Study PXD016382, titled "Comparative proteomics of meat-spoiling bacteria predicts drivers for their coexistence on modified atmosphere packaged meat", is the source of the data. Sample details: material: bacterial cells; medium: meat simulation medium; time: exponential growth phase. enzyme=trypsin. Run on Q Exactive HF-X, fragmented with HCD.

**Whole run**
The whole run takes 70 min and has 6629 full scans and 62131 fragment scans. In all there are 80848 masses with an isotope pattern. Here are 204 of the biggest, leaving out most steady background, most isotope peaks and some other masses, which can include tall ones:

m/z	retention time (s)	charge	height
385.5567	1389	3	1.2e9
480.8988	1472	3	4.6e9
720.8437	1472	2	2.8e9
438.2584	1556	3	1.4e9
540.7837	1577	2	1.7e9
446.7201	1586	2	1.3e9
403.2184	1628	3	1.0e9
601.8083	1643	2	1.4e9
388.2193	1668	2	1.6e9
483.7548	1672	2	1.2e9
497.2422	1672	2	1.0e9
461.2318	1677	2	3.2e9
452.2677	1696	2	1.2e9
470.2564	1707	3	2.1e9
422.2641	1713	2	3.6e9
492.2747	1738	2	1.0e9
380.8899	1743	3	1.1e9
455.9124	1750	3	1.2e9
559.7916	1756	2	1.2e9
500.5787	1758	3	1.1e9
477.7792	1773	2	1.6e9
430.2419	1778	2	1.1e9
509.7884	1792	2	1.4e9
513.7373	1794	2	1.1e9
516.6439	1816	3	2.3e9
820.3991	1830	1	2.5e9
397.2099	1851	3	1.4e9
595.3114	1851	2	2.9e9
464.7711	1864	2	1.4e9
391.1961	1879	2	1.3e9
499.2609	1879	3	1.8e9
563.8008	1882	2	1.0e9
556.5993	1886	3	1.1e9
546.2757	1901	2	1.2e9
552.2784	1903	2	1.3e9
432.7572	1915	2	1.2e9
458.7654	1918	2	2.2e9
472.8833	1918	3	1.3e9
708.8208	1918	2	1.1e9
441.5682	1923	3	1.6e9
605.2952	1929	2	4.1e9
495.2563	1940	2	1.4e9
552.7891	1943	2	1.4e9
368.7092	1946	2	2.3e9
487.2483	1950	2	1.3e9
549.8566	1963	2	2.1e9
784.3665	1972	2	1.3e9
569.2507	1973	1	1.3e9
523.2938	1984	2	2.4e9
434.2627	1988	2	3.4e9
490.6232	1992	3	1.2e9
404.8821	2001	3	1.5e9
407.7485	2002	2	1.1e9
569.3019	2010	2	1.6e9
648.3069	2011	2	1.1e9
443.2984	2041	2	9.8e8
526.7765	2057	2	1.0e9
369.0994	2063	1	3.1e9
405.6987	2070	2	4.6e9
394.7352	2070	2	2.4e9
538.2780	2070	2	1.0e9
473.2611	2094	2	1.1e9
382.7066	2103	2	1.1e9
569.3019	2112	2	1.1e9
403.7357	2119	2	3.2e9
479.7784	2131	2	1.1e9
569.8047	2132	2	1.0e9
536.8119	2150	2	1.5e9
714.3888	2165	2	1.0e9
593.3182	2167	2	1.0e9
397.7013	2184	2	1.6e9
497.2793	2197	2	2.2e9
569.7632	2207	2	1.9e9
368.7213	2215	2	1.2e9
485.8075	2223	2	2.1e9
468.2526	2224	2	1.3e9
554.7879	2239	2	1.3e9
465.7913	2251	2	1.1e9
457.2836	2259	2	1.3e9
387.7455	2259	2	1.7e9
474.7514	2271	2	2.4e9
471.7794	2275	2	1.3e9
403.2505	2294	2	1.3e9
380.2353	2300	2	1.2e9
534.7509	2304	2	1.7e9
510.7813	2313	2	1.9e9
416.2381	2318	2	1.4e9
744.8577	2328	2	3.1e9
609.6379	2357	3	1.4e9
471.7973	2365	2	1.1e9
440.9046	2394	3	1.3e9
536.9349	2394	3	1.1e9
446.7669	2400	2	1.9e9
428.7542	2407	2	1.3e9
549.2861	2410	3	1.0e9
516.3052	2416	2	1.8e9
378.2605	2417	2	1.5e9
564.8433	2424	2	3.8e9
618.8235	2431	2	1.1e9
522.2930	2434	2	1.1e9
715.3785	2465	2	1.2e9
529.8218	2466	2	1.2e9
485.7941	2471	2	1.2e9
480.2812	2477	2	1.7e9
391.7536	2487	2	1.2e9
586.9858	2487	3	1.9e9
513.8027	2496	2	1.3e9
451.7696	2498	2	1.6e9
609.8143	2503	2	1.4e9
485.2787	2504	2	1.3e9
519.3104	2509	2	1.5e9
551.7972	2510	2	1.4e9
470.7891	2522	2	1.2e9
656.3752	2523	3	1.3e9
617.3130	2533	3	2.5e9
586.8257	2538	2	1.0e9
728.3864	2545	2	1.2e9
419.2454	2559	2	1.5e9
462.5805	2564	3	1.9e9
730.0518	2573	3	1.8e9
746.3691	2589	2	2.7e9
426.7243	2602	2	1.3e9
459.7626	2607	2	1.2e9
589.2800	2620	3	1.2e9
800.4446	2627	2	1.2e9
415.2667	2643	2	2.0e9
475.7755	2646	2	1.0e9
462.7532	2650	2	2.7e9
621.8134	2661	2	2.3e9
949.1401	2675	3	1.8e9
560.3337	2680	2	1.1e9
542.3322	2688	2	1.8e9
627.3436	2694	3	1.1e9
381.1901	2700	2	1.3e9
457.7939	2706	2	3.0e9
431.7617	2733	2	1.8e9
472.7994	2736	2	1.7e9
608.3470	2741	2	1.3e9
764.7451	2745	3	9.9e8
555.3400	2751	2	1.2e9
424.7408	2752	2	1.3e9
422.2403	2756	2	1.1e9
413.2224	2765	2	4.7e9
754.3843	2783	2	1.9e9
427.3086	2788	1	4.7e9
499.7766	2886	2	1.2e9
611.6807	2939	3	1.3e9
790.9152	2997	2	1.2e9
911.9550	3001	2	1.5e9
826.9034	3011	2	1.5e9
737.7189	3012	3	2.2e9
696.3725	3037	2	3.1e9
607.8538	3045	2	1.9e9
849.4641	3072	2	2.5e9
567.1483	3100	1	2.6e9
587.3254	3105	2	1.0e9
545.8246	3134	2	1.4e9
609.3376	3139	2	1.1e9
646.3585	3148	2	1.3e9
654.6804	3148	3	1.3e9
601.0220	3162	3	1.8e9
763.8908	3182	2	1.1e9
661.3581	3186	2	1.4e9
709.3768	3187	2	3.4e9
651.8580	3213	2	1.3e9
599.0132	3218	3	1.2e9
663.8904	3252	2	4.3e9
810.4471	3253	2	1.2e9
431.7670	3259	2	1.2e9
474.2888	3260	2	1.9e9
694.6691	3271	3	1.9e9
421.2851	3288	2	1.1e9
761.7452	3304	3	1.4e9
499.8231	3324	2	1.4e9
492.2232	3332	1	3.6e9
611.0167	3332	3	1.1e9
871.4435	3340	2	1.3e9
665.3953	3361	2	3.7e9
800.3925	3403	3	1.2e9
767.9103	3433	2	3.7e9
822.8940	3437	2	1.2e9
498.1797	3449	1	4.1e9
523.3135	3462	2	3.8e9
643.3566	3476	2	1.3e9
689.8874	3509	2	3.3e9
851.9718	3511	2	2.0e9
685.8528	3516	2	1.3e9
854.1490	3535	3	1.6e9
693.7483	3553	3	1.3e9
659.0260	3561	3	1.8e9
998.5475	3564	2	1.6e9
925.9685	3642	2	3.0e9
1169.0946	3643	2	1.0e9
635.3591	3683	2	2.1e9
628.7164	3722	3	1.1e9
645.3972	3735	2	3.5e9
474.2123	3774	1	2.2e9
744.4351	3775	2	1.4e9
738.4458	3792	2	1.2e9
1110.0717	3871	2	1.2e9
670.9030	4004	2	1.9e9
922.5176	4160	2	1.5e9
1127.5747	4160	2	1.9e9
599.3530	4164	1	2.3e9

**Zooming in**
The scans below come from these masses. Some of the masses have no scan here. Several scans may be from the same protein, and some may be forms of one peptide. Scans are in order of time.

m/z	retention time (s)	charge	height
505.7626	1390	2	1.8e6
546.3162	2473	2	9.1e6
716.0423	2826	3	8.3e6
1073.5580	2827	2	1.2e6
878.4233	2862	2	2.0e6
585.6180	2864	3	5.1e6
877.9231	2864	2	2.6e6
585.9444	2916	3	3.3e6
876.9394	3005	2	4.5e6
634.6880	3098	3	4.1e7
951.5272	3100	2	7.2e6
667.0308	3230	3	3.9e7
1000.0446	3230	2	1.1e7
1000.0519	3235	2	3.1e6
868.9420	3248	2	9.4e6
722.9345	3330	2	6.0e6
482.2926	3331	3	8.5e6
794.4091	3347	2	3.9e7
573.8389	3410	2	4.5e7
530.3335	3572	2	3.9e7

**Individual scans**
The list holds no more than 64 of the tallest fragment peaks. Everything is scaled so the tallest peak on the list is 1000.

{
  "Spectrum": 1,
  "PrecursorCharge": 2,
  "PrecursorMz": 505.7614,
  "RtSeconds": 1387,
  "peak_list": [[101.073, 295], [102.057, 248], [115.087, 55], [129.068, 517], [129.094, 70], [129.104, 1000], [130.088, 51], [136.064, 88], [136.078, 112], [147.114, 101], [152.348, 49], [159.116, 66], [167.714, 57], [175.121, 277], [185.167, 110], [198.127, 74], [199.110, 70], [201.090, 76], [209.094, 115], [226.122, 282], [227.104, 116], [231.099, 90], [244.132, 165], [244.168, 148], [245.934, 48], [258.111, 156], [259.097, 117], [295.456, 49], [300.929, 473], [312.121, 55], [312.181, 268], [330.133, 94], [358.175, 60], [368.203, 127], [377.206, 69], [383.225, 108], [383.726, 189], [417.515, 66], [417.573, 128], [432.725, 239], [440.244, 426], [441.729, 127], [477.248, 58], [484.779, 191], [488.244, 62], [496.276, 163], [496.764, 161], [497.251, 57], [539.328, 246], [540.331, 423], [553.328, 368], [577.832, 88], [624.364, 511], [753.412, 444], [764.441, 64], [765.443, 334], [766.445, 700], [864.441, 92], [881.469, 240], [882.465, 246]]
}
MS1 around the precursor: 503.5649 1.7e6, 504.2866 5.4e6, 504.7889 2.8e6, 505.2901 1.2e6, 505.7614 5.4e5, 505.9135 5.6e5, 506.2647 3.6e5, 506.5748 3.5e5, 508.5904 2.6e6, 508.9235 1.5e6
Explained peaks: 175.121 is y1, 312.181 is y2, 440.244 is y3, 553.328 is y4, 624.364 is y5, 753.412 is y6, 377.206 is y6++, 882.465 is y7, 441.729 is y7++, 477.248 is y8++, 129.068 is b2, 258.111 is b3, 368.203 is y6-H2O++, 864.441 is y7-H2O, 432.725 is y7-H2O++, 101.073 is a2, 497.251 is precursor-NH3++, 312.121 is int AEE-H2O, 330.133 is int AEE, 102.057 is Imm-E
Putative peptide: GAEEAIQHR
Probability: 0.99
Protein: D-alanine aminotransferase (dat, A0AAW9K5R7)

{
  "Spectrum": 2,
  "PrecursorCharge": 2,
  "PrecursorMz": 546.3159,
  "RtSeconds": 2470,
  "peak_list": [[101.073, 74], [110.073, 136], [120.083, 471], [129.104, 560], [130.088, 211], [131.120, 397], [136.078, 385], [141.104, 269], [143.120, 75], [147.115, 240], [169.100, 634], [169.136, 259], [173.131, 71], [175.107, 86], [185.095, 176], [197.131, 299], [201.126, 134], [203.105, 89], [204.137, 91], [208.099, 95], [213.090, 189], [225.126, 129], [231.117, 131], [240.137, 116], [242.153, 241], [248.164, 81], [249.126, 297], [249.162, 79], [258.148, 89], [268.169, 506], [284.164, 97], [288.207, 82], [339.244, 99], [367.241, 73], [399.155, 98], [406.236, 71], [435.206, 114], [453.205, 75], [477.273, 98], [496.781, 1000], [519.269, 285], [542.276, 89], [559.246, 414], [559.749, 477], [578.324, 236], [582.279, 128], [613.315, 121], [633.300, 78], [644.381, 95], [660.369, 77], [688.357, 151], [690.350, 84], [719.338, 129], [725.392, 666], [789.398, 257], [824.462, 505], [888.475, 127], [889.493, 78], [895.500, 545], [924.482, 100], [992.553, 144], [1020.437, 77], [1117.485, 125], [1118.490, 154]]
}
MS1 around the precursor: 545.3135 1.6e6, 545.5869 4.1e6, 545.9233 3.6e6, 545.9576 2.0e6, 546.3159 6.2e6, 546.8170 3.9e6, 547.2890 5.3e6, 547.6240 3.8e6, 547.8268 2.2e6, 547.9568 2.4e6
Explained peaks: 147.115 is y1, 248.164 is y2, 406.236 is y4, 477.273 is y5, 578.324 is y6, 725.392 is y7, 824.462 is y8, 895.500 is y9, 992.553 is y10, 496.781 is y10++, 197.131 is b2, 268.169 is b3, 367.241 is b4, 129.104 is y1-H2O, 130.088 is y1-NH3, 169.136 is a2, 339.244 is a4, 120.083 is Imm-F
Putative peptide: VPAVFTASATK
Probability: 0.99
Protein: D-alanine aminotransferase (dat, A0AAW9K5R7)
Apparently also in the isolation window: KNGQNAVYTIDIDGK [z=3] - 204.137 is y2, 542.276 is b5, 613.315 is b6, 660.369 is y6, 924.482 is y8

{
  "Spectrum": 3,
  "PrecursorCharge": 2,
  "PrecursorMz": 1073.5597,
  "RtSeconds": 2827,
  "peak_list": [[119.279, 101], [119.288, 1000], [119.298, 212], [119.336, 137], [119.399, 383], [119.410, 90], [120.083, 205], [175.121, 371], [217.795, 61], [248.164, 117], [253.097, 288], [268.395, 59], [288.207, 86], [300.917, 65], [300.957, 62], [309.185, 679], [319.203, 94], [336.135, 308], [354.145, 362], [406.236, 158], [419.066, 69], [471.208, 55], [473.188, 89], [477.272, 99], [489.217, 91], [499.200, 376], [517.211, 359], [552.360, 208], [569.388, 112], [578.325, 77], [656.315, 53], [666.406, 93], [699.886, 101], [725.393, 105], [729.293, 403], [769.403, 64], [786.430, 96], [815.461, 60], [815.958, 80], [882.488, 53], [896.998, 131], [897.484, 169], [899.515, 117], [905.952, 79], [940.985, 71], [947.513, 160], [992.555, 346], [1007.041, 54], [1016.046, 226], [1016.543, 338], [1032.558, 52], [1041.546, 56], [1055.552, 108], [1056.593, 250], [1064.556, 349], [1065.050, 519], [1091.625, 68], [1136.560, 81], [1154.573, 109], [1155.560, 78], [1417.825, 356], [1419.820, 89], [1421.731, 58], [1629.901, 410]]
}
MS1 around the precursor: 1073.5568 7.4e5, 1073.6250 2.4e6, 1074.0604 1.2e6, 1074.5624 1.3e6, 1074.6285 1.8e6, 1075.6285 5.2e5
Relative to scan 2, the neutral mass is about 1054.49 Da heavier. The peaks in common include that scan's y2, y4, y5, y6, y7 and y10. Moved by the same mass: that scan's b4 to 1421.731 (b13 here).
Explained peaks: 248.164 is y2, 319.203 is y3, 406.236 is y4, 477.272 is y5, 578.325 is y6, 725.393 is y7, 992.555 is y10, 1091.625 is y11, 1417.825 is y14, 1629.901 is y16, 815.461 is y16++, 896.998 is y17++, 947.513 is y18++, 1016.046 is y19++, 253.097 is b2, 354.145 is b3, 517.211 is b4, 729.293 is b6, 1154.573 is b10, 1421.731 is b13, 1007.041 is y19-H2O++, 336.135 is b3-H2O, 499.200 is b4-H2O, 1136.560 is b10-H2O, 905.952 is b17-NH3++, 489.217 is a4, 1064.556 is precursor-H2O++, 1065.050 is precursor-NH3++, 120.083 is Imm-F, 815.958 is y16++ isotope, 1016.543 is y19++ isotope
Putative peptide: DHTYPDPTKVPAVFTASATK
Probability: 0.99
Protein: D-alanine aminotransferase (dat, A0AAW9K5R7)

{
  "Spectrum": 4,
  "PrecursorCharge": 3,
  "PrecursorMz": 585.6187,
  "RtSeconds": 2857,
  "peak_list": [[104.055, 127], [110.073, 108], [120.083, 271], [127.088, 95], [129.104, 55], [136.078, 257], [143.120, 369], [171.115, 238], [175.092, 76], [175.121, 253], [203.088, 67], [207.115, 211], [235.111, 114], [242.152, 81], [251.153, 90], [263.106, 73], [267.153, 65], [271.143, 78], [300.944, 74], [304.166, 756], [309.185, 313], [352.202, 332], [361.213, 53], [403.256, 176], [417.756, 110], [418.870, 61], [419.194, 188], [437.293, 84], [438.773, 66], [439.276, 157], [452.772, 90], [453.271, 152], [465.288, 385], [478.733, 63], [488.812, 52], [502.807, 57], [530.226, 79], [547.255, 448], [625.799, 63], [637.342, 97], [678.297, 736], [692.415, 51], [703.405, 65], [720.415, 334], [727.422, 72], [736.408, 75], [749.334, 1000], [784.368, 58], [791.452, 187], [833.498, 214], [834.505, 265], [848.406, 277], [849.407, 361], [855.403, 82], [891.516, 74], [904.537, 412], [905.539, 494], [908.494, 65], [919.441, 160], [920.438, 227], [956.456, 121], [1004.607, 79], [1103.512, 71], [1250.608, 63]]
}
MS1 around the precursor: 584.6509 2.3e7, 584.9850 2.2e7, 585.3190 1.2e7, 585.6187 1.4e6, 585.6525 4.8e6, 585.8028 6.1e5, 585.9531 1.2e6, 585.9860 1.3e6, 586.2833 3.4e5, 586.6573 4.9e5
Explained peaks: 175.121 is y1, 784.368 is y6, 855.403 is y7, 956.456 is y8, 478.733 is y8++, 1103.512 is y9, 1250.608 is y10, 625.799 is y10++, 235.111 is b2, 419.194 is y7-H2O++, 207.115 is a2, 110.073 is Imm-H, 120.083 is Imm-F, 136.078 is Imm-Y
Putative peptide: AYNGVFFTADEHIDR
Probability: 0.99
Protein: D-alanine aminotransferase (dat, A0AAW9K5R7)
Apparently also in the isolation window: LTHLPTGIAVAMQDER [z=3] - 304.166 is y2, 352.202 is b3, 465.288 is b4, 547.255 is y4, 678.297 is y5, 720.415 is b7, 749.334 is y6, 833.498 is b8, 848.406 is y7, 904.537 is b9, 919.441 is y8

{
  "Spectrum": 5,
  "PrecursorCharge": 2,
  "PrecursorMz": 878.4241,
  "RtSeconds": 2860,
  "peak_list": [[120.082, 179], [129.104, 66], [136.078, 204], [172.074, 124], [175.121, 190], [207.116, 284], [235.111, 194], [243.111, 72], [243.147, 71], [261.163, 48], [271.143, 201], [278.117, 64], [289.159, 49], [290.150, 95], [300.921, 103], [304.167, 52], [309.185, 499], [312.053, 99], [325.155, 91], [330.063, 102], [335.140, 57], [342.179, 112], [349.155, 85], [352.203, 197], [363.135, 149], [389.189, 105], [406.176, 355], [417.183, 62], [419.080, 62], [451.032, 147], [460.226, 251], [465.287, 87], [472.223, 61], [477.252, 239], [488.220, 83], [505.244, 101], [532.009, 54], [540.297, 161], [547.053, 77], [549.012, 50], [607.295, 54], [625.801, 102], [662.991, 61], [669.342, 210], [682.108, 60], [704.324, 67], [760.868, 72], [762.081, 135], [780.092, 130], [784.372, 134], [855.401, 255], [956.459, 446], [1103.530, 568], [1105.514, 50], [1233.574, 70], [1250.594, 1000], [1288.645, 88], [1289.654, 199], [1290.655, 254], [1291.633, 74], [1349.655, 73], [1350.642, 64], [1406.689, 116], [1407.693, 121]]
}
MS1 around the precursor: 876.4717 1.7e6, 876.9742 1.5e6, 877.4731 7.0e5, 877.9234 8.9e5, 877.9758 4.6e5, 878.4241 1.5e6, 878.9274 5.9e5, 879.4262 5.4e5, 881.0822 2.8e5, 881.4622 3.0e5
Explained peaks: 175.121 is y1, 290.150 is y2, 540.297 is y4, 669.342 is y5, 784.372 is y6, 855.401 is y7, 956.459 is y8, 1103.530 is y9, 1250.594 is y10, 625.801 is y10++, 1349.655 is y11, 1406.689 is y12, 760.868 is y13++, 235.111 is b2, 349.155 is b3, 406.176 is b4, 505.244 is b5, 1233.574 is y10-NH3, 488.220 is b5-NH3, 207.116 is a2, 477.252 is a5, 172.074 is int NG, 271.143 is int NGV, 278.117 is int YN, 304.167 is int GVF, 335.140 is int YNG, 120.082 is Imm-F, 136.078 is Imm-Y, 1407.693 is y12 isotope
Putative peptide: AYNGVFFTADEHIDR isolated at M+1
Probability: 0.99
Protein: D-alanine aminotransferase (dat, A0AAW9K5R7)

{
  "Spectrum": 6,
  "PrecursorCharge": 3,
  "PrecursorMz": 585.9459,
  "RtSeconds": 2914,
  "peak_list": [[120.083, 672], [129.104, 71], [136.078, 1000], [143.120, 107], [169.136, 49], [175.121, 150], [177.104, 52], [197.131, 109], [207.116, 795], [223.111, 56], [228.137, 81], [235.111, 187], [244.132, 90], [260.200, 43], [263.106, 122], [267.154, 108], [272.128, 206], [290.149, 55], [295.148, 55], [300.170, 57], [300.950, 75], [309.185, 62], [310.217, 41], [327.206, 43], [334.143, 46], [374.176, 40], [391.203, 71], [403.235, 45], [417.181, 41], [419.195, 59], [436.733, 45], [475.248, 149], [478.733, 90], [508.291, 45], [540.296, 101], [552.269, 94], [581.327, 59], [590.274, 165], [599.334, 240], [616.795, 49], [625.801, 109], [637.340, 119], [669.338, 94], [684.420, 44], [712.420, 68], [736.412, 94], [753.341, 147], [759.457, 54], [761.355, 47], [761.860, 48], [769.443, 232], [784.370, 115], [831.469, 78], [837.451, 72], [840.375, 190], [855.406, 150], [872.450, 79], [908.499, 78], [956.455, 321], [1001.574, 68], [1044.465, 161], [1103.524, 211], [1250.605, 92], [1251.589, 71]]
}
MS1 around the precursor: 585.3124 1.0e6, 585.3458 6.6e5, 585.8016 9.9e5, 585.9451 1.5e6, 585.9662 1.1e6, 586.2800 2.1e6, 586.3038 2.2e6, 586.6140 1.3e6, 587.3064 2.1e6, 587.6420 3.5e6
Compared with scan 4, this peptide measures about 0.98 Da heavier. The peaks in common include that scan's y1, y6, y7, y8, y8++, y9, y10 and y10++.
Explained peaks: 175.121 is y1, 290.149 is y2, 403.235 is y3, 540.296 is y4, 669.338 is y5, 784.370 is y6, 855.406 is y7, 956.455 is y8, 478.733 is y8++, 1103.524 is y9, 552.269 is y9++, 1250.605 is y10, 625.801 is y10++, 761.355 is y13++, 235.111 is b2, 616.795 is y10-H2O++, 207.116 is a2, 267.154 is int FF-CO, 272.128 is int N[Deamidated]GV, 295.148 is int FF, 419.195 is int N[Deamidated]GVF, 120.083 is Imm-F, 136.078 is Imm-Y, 761.860 is y13++ isotope
Putative peptide: AYN[Deamidated]GVFFTADEHIDR
Probability: 0.90
Protein: D-alanine aminotransferase (dat, A0AAW9K5R7)

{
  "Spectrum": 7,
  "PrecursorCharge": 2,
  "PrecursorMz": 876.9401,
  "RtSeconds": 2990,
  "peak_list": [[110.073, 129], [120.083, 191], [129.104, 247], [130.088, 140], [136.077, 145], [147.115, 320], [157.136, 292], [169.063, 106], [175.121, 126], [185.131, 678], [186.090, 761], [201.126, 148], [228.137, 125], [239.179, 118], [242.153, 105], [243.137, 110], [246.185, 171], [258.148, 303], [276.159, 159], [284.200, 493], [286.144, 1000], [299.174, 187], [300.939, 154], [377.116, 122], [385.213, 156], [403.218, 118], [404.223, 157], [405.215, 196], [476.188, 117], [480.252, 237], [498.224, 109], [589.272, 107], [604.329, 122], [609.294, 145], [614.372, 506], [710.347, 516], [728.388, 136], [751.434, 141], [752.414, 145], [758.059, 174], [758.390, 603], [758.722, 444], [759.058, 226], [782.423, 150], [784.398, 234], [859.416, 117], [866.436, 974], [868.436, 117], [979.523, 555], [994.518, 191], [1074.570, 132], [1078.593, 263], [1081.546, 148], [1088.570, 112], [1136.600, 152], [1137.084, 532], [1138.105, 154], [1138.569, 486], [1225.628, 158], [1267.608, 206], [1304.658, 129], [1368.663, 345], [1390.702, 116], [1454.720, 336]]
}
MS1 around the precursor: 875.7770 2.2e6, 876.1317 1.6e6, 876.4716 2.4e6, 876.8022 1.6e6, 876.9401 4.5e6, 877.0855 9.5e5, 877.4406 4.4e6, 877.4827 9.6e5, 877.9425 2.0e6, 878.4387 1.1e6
Explained peaks: 147.115 is y1, 246.185 is y2, 994.518 is y8, 1081.546 is y9, 1138.569 is y10, 1267.608 is y11, 1368.663 is y12, 286.144 is b3, 385.213 is b4, 129.104 is y1-H2O, 130.088 is y1-NH3, 1074.570 is y10-CH4SO, 1304.658 is y12-CH4SO, 258.148 is a3
Putative peptide: DGIVTEGSSTNM[Oxidation]WIVK
Probability: 0.99
Protein: D-alanine aminotransferase (dat, A0AAW9K5R7)

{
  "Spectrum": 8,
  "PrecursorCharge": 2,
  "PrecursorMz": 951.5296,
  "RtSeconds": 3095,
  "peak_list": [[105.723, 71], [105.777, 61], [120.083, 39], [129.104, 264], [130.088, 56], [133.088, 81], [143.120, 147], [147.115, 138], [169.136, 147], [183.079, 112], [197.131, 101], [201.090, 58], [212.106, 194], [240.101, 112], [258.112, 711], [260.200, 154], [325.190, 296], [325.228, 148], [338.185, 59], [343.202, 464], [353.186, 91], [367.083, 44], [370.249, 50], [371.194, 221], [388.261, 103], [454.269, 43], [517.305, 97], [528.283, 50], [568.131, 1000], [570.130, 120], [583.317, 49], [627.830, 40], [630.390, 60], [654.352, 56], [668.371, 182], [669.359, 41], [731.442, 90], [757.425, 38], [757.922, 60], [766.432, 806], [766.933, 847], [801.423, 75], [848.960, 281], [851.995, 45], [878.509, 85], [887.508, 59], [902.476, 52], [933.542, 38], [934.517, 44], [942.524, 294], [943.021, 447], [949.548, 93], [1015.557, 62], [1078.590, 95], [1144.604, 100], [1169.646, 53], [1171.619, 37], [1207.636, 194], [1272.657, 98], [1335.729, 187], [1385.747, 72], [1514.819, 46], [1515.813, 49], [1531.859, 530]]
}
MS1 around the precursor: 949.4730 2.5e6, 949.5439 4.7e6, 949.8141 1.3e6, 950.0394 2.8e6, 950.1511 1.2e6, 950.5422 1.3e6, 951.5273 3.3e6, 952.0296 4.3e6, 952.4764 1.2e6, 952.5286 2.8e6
Explained peaks: 147.115 is y1, 260.200 is y2, 388.261 is y3, 517.305 is y4, 630.390 is y5, 731.442 is y6, 878.509 is y7, 949.548 is y8, 1078.590 is y9, 1207.636 is y10, 1335.729 is y11, 668.371 is y11++, 1531.859 is y13, 766.432 is y13++, 201.090 is b2, 258.112 is b3, 371.194 is b4, 1171.619 is b11, 1272.657 is b12, 1385.747 is b13, 129.104 is y1-H2O, 130.088 is y1-NH3, 370.249 is y3-H2O, 1514.819 is y13-NH3, 757.425 is y13-H2O++, 757.922 is y13-NH3++, 183.079 is b2-H2O, 240.101 is b3-H2O, 353.186 is b4-H2O, 627.830 is b12-H2O++, 343.202 is a4, 942.524 is precursor-H2O++, 943.021 is precursor-NH3++, 169.136 is int PV-CO, 197.131 is int PV, 325.228 is int PVK, 454.269 is int PVKE, 583.317 is int PVKEE, 654.352 is int PVKEEA, 120.083 is Imm-F, 766.933 is y13++ isotope, 1515.813 is y13-NH3 isotope
Putative peptide: EAGIPVKEEAFTLEQLK
Probability: 0.99
Protein: D-alanine aminotransferase (dat, A0AAW9K5R7)

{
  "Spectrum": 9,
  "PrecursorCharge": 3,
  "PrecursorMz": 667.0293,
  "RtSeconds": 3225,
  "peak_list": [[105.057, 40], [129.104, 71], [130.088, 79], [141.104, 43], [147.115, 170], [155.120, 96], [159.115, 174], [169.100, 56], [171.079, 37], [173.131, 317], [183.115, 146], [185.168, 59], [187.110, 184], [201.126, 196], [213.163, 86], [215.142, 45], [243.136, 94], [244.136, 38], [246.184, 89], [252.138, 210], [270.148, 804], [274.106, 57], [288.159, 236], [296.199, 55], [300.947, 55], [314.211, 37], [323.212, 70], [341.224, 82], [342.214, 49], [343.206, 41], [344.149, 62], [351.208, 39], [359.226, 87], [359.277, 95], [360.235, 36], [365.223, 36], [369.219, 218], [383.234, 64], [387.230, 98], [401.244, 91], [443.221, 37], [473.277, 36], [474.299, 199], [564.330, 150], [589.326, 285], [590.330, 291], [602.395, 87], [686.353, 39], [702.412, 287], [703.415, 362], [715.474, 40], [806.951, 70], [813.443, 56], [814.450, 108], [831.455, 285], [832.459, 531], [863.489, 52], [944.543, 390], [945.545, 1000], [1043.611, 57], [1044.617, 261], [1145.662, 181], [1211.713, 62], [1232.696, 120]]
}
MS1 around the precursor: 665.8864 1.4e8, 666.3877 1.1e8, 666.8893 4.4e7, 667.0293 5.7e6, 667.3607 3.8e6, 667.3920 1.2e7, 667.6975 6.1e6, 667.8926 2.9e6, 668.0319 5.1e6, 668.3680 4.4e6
Explained peaks: 147.115 is y1, 602.395 is y6, 715.474 is y7, 1211.713 is y12, 806.951 is y15++, 863.489 is y16++, 274.106 is b3, 443.221 is b8++, 129.104 is y1-H2O, 130.088 is y1-NH3, 401.244 is y4-NH3, 201.126 is y4-NH3++
Putative peptide: DGTIYTHPDGNLILAGITK
Probability: 0.90
Protein: D-alanine aminotransferase (dat, A0AAW9K5R7)

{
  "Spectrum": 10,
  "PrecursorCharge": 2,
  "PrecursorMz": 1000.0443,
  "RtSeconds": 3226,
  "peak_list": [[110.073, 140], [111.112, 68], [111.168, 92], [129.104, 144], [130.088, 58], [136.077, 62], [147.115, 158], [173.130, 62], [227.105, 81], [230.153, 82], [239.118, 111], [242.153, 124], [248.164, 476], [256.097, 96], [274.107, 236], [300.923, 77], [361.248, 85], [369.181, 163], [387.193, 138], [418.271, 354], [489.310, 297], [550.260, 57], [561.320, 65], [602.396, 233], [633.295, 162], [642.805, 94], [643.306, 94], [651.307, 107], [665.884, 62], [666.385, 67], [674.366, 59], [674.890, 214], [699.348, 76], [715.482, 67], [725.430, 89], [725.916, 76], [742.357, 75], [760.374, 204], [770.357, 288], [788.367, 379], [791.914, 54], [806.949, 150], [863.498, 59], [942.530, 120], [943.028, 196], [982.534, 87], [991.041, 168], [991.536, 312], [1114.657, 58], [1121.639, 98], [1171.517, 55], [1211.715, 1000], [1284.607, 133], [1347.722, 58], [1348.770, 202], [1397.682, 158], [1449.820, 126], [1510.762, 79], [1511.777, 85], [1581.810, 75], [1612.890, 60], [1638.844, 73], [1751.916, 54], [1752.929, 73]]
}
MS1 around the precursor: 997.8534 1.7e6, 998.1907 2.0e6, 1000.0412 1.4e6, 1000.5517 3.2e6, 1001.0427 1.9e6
The same neutral mass as scan 9, in a different charge state and at about the same time. Recurring here: that scan's b3, y1, y6, y7, y12, y15++ and y16++.
Explained peaks: 147.115 is y1, 248.164 is y2, 361.248 is y3, 418.271 is y4, 489.310 is y5, 602.396 is y6, 715.482 is y7, 1114.657 is y11, 1211.715 is y12, 1348.770 is y13, 674.890 is y13++, 1449.820 is y14, 1612.890 is y15, 806.949 is y15++, 863.498 is y16++, 942.530 is y18++, 274.107 is b3, 387.193 is b4, 550.260 is b5, 651.307 is b6, 788.367 is b7, 1171.517 is b11, 1284.607 is b12, 642.805 is b12++, 1397.682 is b13, 699.348 is b13++, 1510.762 is b14, 1581.810 is b15, 1638.844 is b16, 1751.916 is b17, 129.104 is y1-H2O, 130.088 is y1-NH3, 230.153 is y2-H2O, 665.884 is y13-H2O++, 666.385 is y13-NH3++, 256.097 is b3-H2O, 369.181 is b4-H2O, 633.295 is b6-H2O, 770.357 is b7-H2O, 760.374 is a7, 991.041 is precursor-H2O++, 991.536 is precursor-NH3++, 239.118 is int TH, 242.153 is int LAG, 110.073 is Imm-H, 136.077 is Imm-Y, 643.306 is b12++ isotope, 943.028 is y18++ isotope, 1511.777 is b14 isotope, 1752.929 is b17 isotope
Putative peptide: DGTIYTHPDGNLILAGITK
Probability: 0.99
Protein: D-alanine aminotransferase (dat, A0AAW9K5R7)

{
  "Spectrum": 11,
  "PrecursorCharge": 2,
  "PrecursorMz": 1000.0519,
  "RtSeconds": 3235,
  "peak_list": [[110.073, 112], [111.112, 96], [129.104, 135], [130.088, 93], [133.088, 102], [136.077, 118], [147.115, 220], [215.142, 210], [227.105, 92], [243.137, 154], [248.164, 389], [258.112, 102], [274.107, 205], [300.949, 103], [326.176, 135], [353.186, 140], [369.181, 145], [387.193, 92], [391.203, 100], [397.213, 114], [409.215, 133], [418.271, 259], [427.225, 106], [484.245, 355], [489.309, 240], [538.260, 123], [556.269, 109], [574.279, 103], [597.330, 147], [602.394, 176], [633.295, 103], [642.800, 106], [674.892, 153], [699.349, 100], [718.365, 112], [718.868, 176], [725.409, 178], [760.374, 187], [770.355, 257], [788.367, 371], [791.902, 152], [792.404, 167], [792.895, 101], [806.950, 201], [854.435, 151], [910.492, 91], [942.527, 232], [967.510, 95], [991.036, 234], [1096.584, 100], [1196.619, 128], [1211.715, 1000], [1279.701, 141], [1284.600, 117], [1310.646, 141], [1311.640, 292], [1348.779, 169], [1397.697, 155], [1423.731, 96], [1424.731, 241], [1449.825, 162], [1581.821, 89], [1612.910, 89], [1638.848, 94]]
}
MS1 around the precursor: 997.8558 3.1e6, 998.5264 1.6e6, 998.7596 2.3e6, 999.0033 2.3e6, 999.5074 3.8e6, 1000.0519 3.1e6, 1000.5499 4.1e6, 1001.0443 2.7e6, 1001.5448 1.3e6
The same precursor as scan 10 and at about the same time. Recurring here: scan 10's y5, y6, y12, y13, y13++, y14, y15++ and y18++.
Explained peaks: 147.115 is y1, 248.164 is y2, 418.271 is y4, 489.309 is y5, 602.394 is y6, 1211.715 is y12, 1348.779 is y13, 674.892 is y13++, 1449.825 is y14, 806.950 is y15++, 942.527 is y18++, 274.107 is b3, 387.193 is b4, 788.367 is b7, 1284.600 is b12, 642.800 is b12++, 1397.697 is b13, 699.349 is b13++, 1581.821 is b15, 1638.848 is b16, 129.104 is y1-H2O, 130.088 is y1-NH3, 369.181 is b4-H2O, 633.295 is b6-H2O, 770.355 is b7-H2O, 760.374 is a7, 991.036 is precursor-H2O++, 215.142 is int TI, 110.073 is Imm-H, 136.077 is Imm-Y
Putative peptide: DGTIYTHPDGNLILAGITK
Probability: 0.90
Protein: D-alanine aminotransferase (dat, A0AAW9K5R7)

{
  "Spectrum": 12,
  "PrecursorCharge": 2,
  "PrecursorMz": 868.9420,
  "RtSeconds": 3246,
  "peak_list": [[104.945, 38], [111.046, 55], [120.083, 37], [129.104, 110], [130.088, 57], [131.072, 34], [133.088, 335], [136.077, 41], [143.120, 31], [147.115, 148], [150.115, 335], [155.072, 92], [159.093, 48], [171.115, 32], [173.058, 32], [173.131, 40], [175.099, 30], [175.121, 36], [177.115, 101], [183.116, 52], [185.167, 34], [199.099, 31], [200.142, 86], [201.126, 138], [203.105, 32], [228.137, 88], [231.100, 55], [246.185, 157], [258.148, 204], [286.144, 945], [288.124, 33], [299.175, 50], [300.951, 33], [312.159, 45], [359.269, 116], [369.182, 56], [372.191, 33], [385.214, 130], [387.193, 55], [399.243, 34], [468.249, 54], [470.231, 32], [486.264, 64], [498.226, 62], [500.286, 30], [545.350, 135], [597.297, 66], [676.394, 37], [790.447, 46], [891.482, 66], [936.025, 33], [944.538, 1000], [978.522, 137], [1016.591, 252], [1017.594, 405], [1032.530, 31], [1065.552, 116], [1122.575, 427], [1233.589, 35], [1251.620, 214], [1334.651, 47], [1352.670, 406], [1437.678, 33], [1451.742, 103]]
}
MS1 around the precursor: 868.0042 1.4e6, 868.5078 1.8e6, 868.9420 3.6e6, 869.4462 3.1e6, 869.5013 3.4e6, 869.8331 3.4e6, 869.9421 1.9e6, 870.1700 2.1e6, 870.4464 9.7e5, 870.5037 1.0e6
Against scan 7, the neutral mass is about 16.00 Da lighter. The peaks in common include that scan's b3, b4, y1 and y2. Shifted by that mass: that scan's y8 to 978.522, y9 to 1065.552, y10 to 1122.575, y11 to 1251.620, y12 to 1352.670.
Explained peaks: 147.115 is y1, 246.185 is y2, 359.269 is y3, 545.350 is y4, 676.394 is y5, 790.447 is y6, 891.482 is y7, 978.522 is y8, 1065.552 is y9, 1122.575 is y10, 1251.620 is y11, 1352.670 is y12, 1451.742 is y13, 173.058 is b2, 286.144 is b3, 385.214 is b4, 486.264 is b5, 129.104 is y1-H2O, 130.088 is y1-NH3, 1334.651 is y12-H2O, 468.249 is b5-H2O, 597.297 is b6-H2O, 258.148 is a3, 143.120 is int GI-CO, 171.115 is int GI, 173.131 is int VT-CO, 183.116 is int VT-H2O, 201.126 is int VT, 203.105 is int TE-CO, 231.100 is int TE, 288.124 is int TEG, 387.193 is int VTEG, 399.243 is int WIV, 159.093 is Imm-W
Putative peptide: DGIVTEGSSTNMWIVK
Probability: 0.99
Protein: D-alanine aminotransferase (dat, A0AAW9K5R7)

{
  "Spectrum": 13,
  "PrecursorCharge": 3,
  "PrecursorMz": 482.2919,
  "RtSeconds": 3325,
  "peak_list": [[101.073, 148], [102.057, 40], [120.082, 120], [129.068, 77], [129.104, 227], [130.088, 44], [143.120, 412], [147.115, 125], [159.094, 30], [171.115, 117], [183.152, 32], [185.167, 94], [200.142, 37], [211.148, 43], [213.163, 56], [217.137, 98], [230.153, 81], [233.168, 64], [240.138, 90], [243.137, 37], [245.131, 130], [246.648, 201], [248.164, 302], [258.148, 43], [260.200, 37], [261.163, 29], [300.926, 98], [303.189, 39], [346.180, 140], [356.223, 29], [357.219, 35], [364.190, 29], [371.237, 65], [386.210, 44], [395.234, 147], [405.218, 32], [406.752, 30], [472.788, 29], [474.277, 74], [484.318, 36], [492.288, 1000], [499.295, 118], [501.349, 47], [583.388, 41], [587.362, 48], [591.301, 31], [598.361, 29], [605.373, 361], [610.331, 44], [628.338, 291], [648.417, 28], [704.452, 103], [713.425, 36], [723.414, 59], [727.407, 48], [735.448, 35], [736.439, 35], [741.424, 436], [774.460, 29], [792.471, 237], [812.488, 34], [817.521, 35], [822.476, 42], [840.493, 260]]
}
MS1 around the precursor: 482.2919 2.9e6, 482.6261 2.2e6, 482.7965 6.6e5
Explained peaks: 147.115 is y1, 248.164 is y2, 395.234 is y3, 492.288 is y4, 246.648 is y4++, 605.373 is y5, 303.189 is y5++, 817.521 is y7, 129.068 is b2, 386.210 is b4, 499.295 is b5, 628.338 is b6, 741.424 is b7, 840.493 is b8, 129.104 is y1-H2O, 130.088 is y1-NH3, 230.153 is y2-H2O, 474.277 is y4-H2O, 587.362 is y5-H2O, 610.331 is b6-H2O, 723.414 is b7-H2O, 822.476 is b8-H2O, 101.073 is a2, 713.425 is a7, 183.152 is int LP-CO, 185.167 is int LV-CO, 211.148 is int LP, 213.163 is int LV, 217.137 is int PF-CO, 240.138 is int EK-H2O, 243.137 is int IE, 245.131 is int PF, 258.148 is int EK, 346.180 is int PFT, 356.223 is int IEL, 484.318 is int KIEL, 102.057 is Imm-E, 120.082 is Imm-F
Putative peptide: GAEKIELVLPFTK
Probability: 0.99
Protein: D-alanine aminotransferase (dat, A0AAW9K5R7)

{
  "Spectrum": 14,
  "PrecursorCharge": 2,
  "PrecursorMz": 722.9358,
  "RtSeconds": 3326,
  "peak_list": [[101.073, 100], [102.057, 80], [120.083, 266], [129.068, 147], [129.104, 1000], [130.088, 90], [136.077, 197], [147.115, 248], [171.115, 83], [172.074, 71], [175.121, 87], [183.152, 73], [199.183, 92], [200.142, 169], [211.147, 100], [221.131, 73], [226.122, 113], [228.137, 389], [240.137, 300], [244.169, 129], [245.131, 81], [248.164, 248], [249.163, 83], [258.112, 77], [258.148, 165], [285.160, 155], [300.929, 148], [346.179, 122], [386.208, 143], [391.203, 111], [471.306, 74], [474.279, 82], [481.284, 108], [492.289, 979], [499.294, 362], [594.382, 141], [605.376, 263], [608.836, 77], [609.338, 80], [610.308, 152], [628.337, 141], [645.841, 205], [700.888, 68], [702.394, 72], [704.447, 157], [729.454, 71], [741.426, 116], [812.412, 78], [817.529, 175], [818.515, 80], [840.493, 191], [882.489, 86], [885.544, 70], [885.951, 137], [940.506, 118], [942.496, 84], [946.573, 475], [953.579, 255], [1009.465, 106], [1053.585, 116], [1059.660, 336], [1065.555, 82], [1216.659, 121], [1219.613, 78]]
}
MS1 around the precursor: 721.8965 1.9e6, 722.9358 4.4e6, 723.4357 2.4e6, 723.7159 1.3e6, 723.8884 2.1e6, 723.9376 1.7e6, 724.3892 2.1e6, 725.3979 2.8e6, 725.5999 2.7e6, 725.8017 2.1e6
The same neutral mass as scan 13, at another charge and at about the same time. The peaks in common include that scan's b6, b7, b8, y1, y2, y4, y5 and y7.
Explained peaks: 147.115 is y1, 248.164 is y2, 492.289 is y4, 605.376 is y5, 704.447 is y6, 817.529 is y7, 946.573 is y8, 1059.660 is y9, 594.382 is y10++, 129.068 is b2, 258.112 is b3, 386.208 is b4, 499.294 is b5, 628.337 is b6, 741.426 is b7, 840.493 is b8, 953.579 is b9, 129.104 is y1-H2O, 130.088 is y1-NH3, 474.279 is y4-H2O, 481.284 is b5-H2O, 101.073 is a2, 183.152 is int LP-CO, 211.147 is int LP, 240.137 is int EK-H2O, 245.131 is int PF, 258.148 is int EK, 346.179 is int PFT, 102.057 is Imm-E, 120.083 is Imm-F
Putative peptide: GAEKIELVLPFTK
Probability: 0.99
Protein: D-alanine aminotransferase (dat, A0AAW9K5R7)

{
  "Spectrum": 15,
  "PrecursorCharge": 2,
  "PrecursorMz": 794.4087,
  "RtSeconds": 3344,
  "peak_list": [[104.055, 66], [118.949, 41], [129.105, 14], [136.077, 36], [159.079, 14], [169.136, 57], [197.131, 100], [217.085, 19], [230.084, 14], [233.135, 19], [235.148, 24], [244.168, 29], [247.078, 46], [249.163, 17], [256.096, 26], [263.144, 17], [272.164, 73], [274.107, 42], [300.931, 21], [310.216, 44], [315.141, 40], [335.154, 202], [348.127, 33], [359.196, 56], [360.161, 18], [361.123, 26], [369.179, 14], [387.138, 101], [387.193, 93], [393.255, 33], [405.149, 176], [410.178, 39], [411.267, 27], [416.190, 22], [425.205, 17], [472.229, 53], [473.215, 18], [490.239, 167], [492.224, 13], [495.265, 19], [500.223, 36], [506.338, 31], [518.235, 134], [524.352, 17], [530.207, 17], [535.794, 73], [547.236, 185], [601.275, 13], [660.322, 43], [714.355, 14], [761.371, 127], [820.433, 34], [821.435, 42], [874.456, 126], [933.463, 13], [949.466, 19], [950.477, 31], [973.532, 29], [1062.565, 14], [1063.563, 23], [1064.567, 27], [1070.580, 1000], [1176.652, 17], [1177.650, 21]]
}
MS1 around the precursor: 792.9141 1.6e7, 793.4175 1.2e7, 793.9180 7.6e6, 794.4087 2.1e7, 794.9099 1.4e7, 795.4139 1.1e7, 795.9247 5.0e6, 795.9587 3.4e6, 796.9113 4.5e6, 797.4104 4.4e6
Explained peaks: 335.154 is y2, 547.236 is y4, 660.322 is y5, 761.371 is y6, 874.456 is y7, 973.532 is y8, 1070.580 is y9, 535.794 is y9++, 247.078 is b2, 348.127 is b3, 405.149 is b4, 518.235 is b5, 714.355 is b7, 530.207 is y4-NH3, 387.138 is b4-H2O, 500.223 is b5-H2O, 490.239 is a5, 159.079 is int TG, 169.136 is int PV-CO, 197.131 is int PV, 217.085 is int DT, 256.096 is int DTG-H2O, 272.164 is int TGI, 274.107 is int DTG, 310.216 is int IPV, 387.193 is int DTGI, 411.267 is int PVIT, 524.352 is int PVITI, 104.055 is Imm-M
Putative peptide: MDTGIPVITIPDC[Carbamidomethyl]R
Probability: 0.99
Protein: D-alanine aminotransferase (dat, A0AAW9K5R7)
Apparently also in the isolation window: VYM[Oxidation]LIEPDLSFNK [z=2] - 263.144 is b2, 410.178 is b3, 495.265 is y4, 820.433 is y7, 1062.565 is y9

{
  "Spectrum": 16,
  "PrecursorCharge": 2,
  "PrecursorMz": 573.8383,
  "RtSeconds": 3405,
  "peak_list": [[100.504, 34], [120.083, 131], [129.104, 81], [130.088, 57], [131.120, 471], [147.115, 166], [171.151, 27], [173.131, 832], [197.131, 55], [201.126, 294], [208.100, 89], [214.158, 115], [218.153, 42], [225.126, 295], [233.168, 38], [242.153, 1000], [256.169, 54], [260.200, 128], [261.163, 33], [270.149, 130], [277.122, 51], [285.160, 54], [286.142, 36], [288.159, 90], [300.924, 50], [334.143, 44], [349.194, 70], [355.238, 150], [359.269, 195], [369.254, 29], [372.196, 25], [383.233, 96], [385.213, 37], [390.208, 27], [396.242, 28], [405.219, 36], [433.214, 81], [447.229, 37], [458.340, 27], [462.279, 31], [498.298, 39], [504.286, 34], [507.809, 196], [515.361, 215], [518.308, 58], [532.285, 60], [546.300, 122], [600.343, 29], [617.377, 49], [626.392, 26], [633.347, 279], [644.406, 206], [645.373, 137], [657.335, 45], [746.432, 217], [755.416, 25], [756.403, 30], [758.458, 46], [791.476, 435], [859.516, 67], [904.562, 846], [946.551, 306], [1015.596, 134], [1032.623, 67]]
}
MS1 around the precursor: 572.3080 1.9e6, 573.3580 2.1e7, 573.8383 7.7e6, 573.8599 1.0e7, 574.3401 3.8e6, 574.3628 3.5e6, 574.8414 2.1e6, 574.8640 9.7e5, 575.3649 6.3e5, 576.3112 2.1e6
Explained peaks: 147.115 is y1, 218.153 is y2, 349.194 is y3, 462.279 is y4, 633.347 is y6, 746.432 is y7, 859.516 is y8, 946.551 is y9, 201.126 is b2, 288.159 is b3, 129.104 is y1-H2O, 130.088 is y1-NH3, 270.149 is b3-H2O, 383.233 is b4-H2O, 173.131 is a2, 285.160 is int LGN
Putative peptide: SISLLGNIMAK
Probability: 0.99
Protein: D-alanine aminotransferase (dat, A0AAW9K5R7)

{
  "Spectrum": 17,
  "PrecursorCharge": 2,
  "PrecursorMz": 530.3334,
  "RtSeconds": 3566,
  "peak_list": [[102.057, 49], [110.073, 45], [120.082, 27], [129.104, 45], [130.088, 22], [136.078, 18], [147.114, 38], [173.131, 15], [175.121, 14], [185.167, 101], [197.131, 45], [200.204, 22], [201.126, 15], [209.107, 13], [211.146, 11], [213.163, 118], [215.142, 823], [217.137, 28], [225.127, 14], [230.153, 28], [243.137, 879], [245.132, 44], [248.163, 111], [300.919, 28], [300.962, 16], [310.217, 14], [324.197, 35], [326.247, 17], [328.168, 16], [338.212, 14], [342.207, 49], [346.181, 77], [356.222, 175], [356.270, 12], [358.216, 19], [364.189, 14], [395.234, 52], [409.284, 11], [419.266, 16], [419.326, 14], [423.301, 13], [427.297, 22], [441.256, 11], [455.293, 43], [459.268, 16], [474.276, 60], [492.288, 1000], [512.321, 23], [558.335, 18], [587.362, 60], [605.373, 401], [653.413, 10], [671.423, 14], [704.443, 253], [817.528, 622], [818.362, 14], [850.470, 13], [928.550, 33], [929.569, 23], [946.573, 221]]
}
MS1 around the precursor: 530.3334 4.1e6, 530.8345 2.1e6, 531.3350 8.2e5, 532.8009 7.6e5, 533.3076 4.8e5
Relative to scan 13, the neutral mass is about 385.20 Da lighter. Recurring here: that scan's y1, y2, y3, y4, y5 and y7. Moved by the same mass: that scan's b6 to 243.137 (b2 here), b7 to 356.222 (b3 here), b8 to 455.293 (b4 here).
Explained peaks: 147.114 is y1, 248.163 is y2, 395.234 is y3, 492.288 is y4, 605.373 is y5, 704.443 is y6, 817.528 is y7, 946.573 is y8, 243.137 is b2, 356.222 is b3, 455.293 is b4, 129.104 is y1-H2O, 130.088 is y1-NH3, 230.153 is y2-H2O, 474.276 is y4-H2O, 587.362 is y5-H2O, 225.127 is b2-H2O, 338.212 is b3-H2O, 215.142 is a2, 427.297 is a4, 185.167 is int LV-CO, 211.146 is int LP, 213.163 is int LV, 217.137 is int PF-CO, 245.132 is int PF, 310.217 is int VLP, 324.197 is int ELV-H2O, 326.247 is int LVL, 328.168 is int PFT-H2O, 342.207 is int ELV, 346.181 is int PFT, 358.216 is int LPF, 423.301 is int LVLP, 459.268 is int LPFT, 102.057 is Imm-E, 120.082 is Imm-F
Putative peptide: IELVLPFTK
Probability: 0.99
Protein: D-alanine aminotransferase (dat, A0AAW9K5R7)

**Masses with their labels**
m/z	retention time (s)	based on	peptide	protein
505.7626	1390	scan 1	GAEEAIQHR	dat
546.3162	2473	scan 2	VPAVFTASATK	dat
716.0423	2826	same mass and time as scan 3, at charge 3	DHTYPDPTKVPAVFTASATK	dat
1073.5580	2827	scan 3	DHTYPDPTKVPAVFTASATK	dat
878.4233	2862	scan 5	AYNGVFFTADEHIDR isolated at M+1	dat
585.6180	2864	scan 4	AYNGVFFTADEHIDR	dat
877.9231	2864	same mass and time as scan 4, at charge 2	AYNGVFFTADEHIDR	dat
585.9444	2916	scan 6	AYN[Deamidated]GVFFTADEHIDR	dat
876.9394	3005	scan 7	DGIVTEGSSTNM[Oxidation]WIVK	dat
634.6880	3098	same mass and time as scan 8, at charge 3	EAGIPVKEEAFTLEQLK	dat
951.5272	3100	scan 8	EAGIPVKEEAFTLEQLK	dat
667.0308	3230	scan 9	DGTIYTHPDGNLILAGITK	dat
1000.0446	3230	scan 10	DGTIYTHPDGNLILAGITK	dat
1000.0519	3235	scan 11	DGTIYTHPDGNLILAGITK	dat
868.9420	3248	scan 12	DGIVTEGSSTNMWIVK	dat
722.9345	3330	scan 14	GAEKIELVLPFTK	dat
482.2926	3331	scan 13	GAEKIELVLPFTK	dat
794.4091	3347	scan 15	MDTGIPVITIPDC[Carbamidomethyl]R	dat
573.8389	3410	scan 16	SISLLGNIMAK	dat
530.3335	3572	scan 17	IELVLPFTK	dat

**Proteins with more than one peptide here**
- Scans 1, 2, 3, 4, 5, 6, 7, 8, 9, 10, 11, 12, 13, 14, 15, 16 and 17: 11 peptides of D-alanine aminotransferase (dat, A0AAW9K5R7). These scans cover residues 36-50, 54-66, 100-119, 127-140, 148-158, 165-208 and 217-233 of its 286 residues.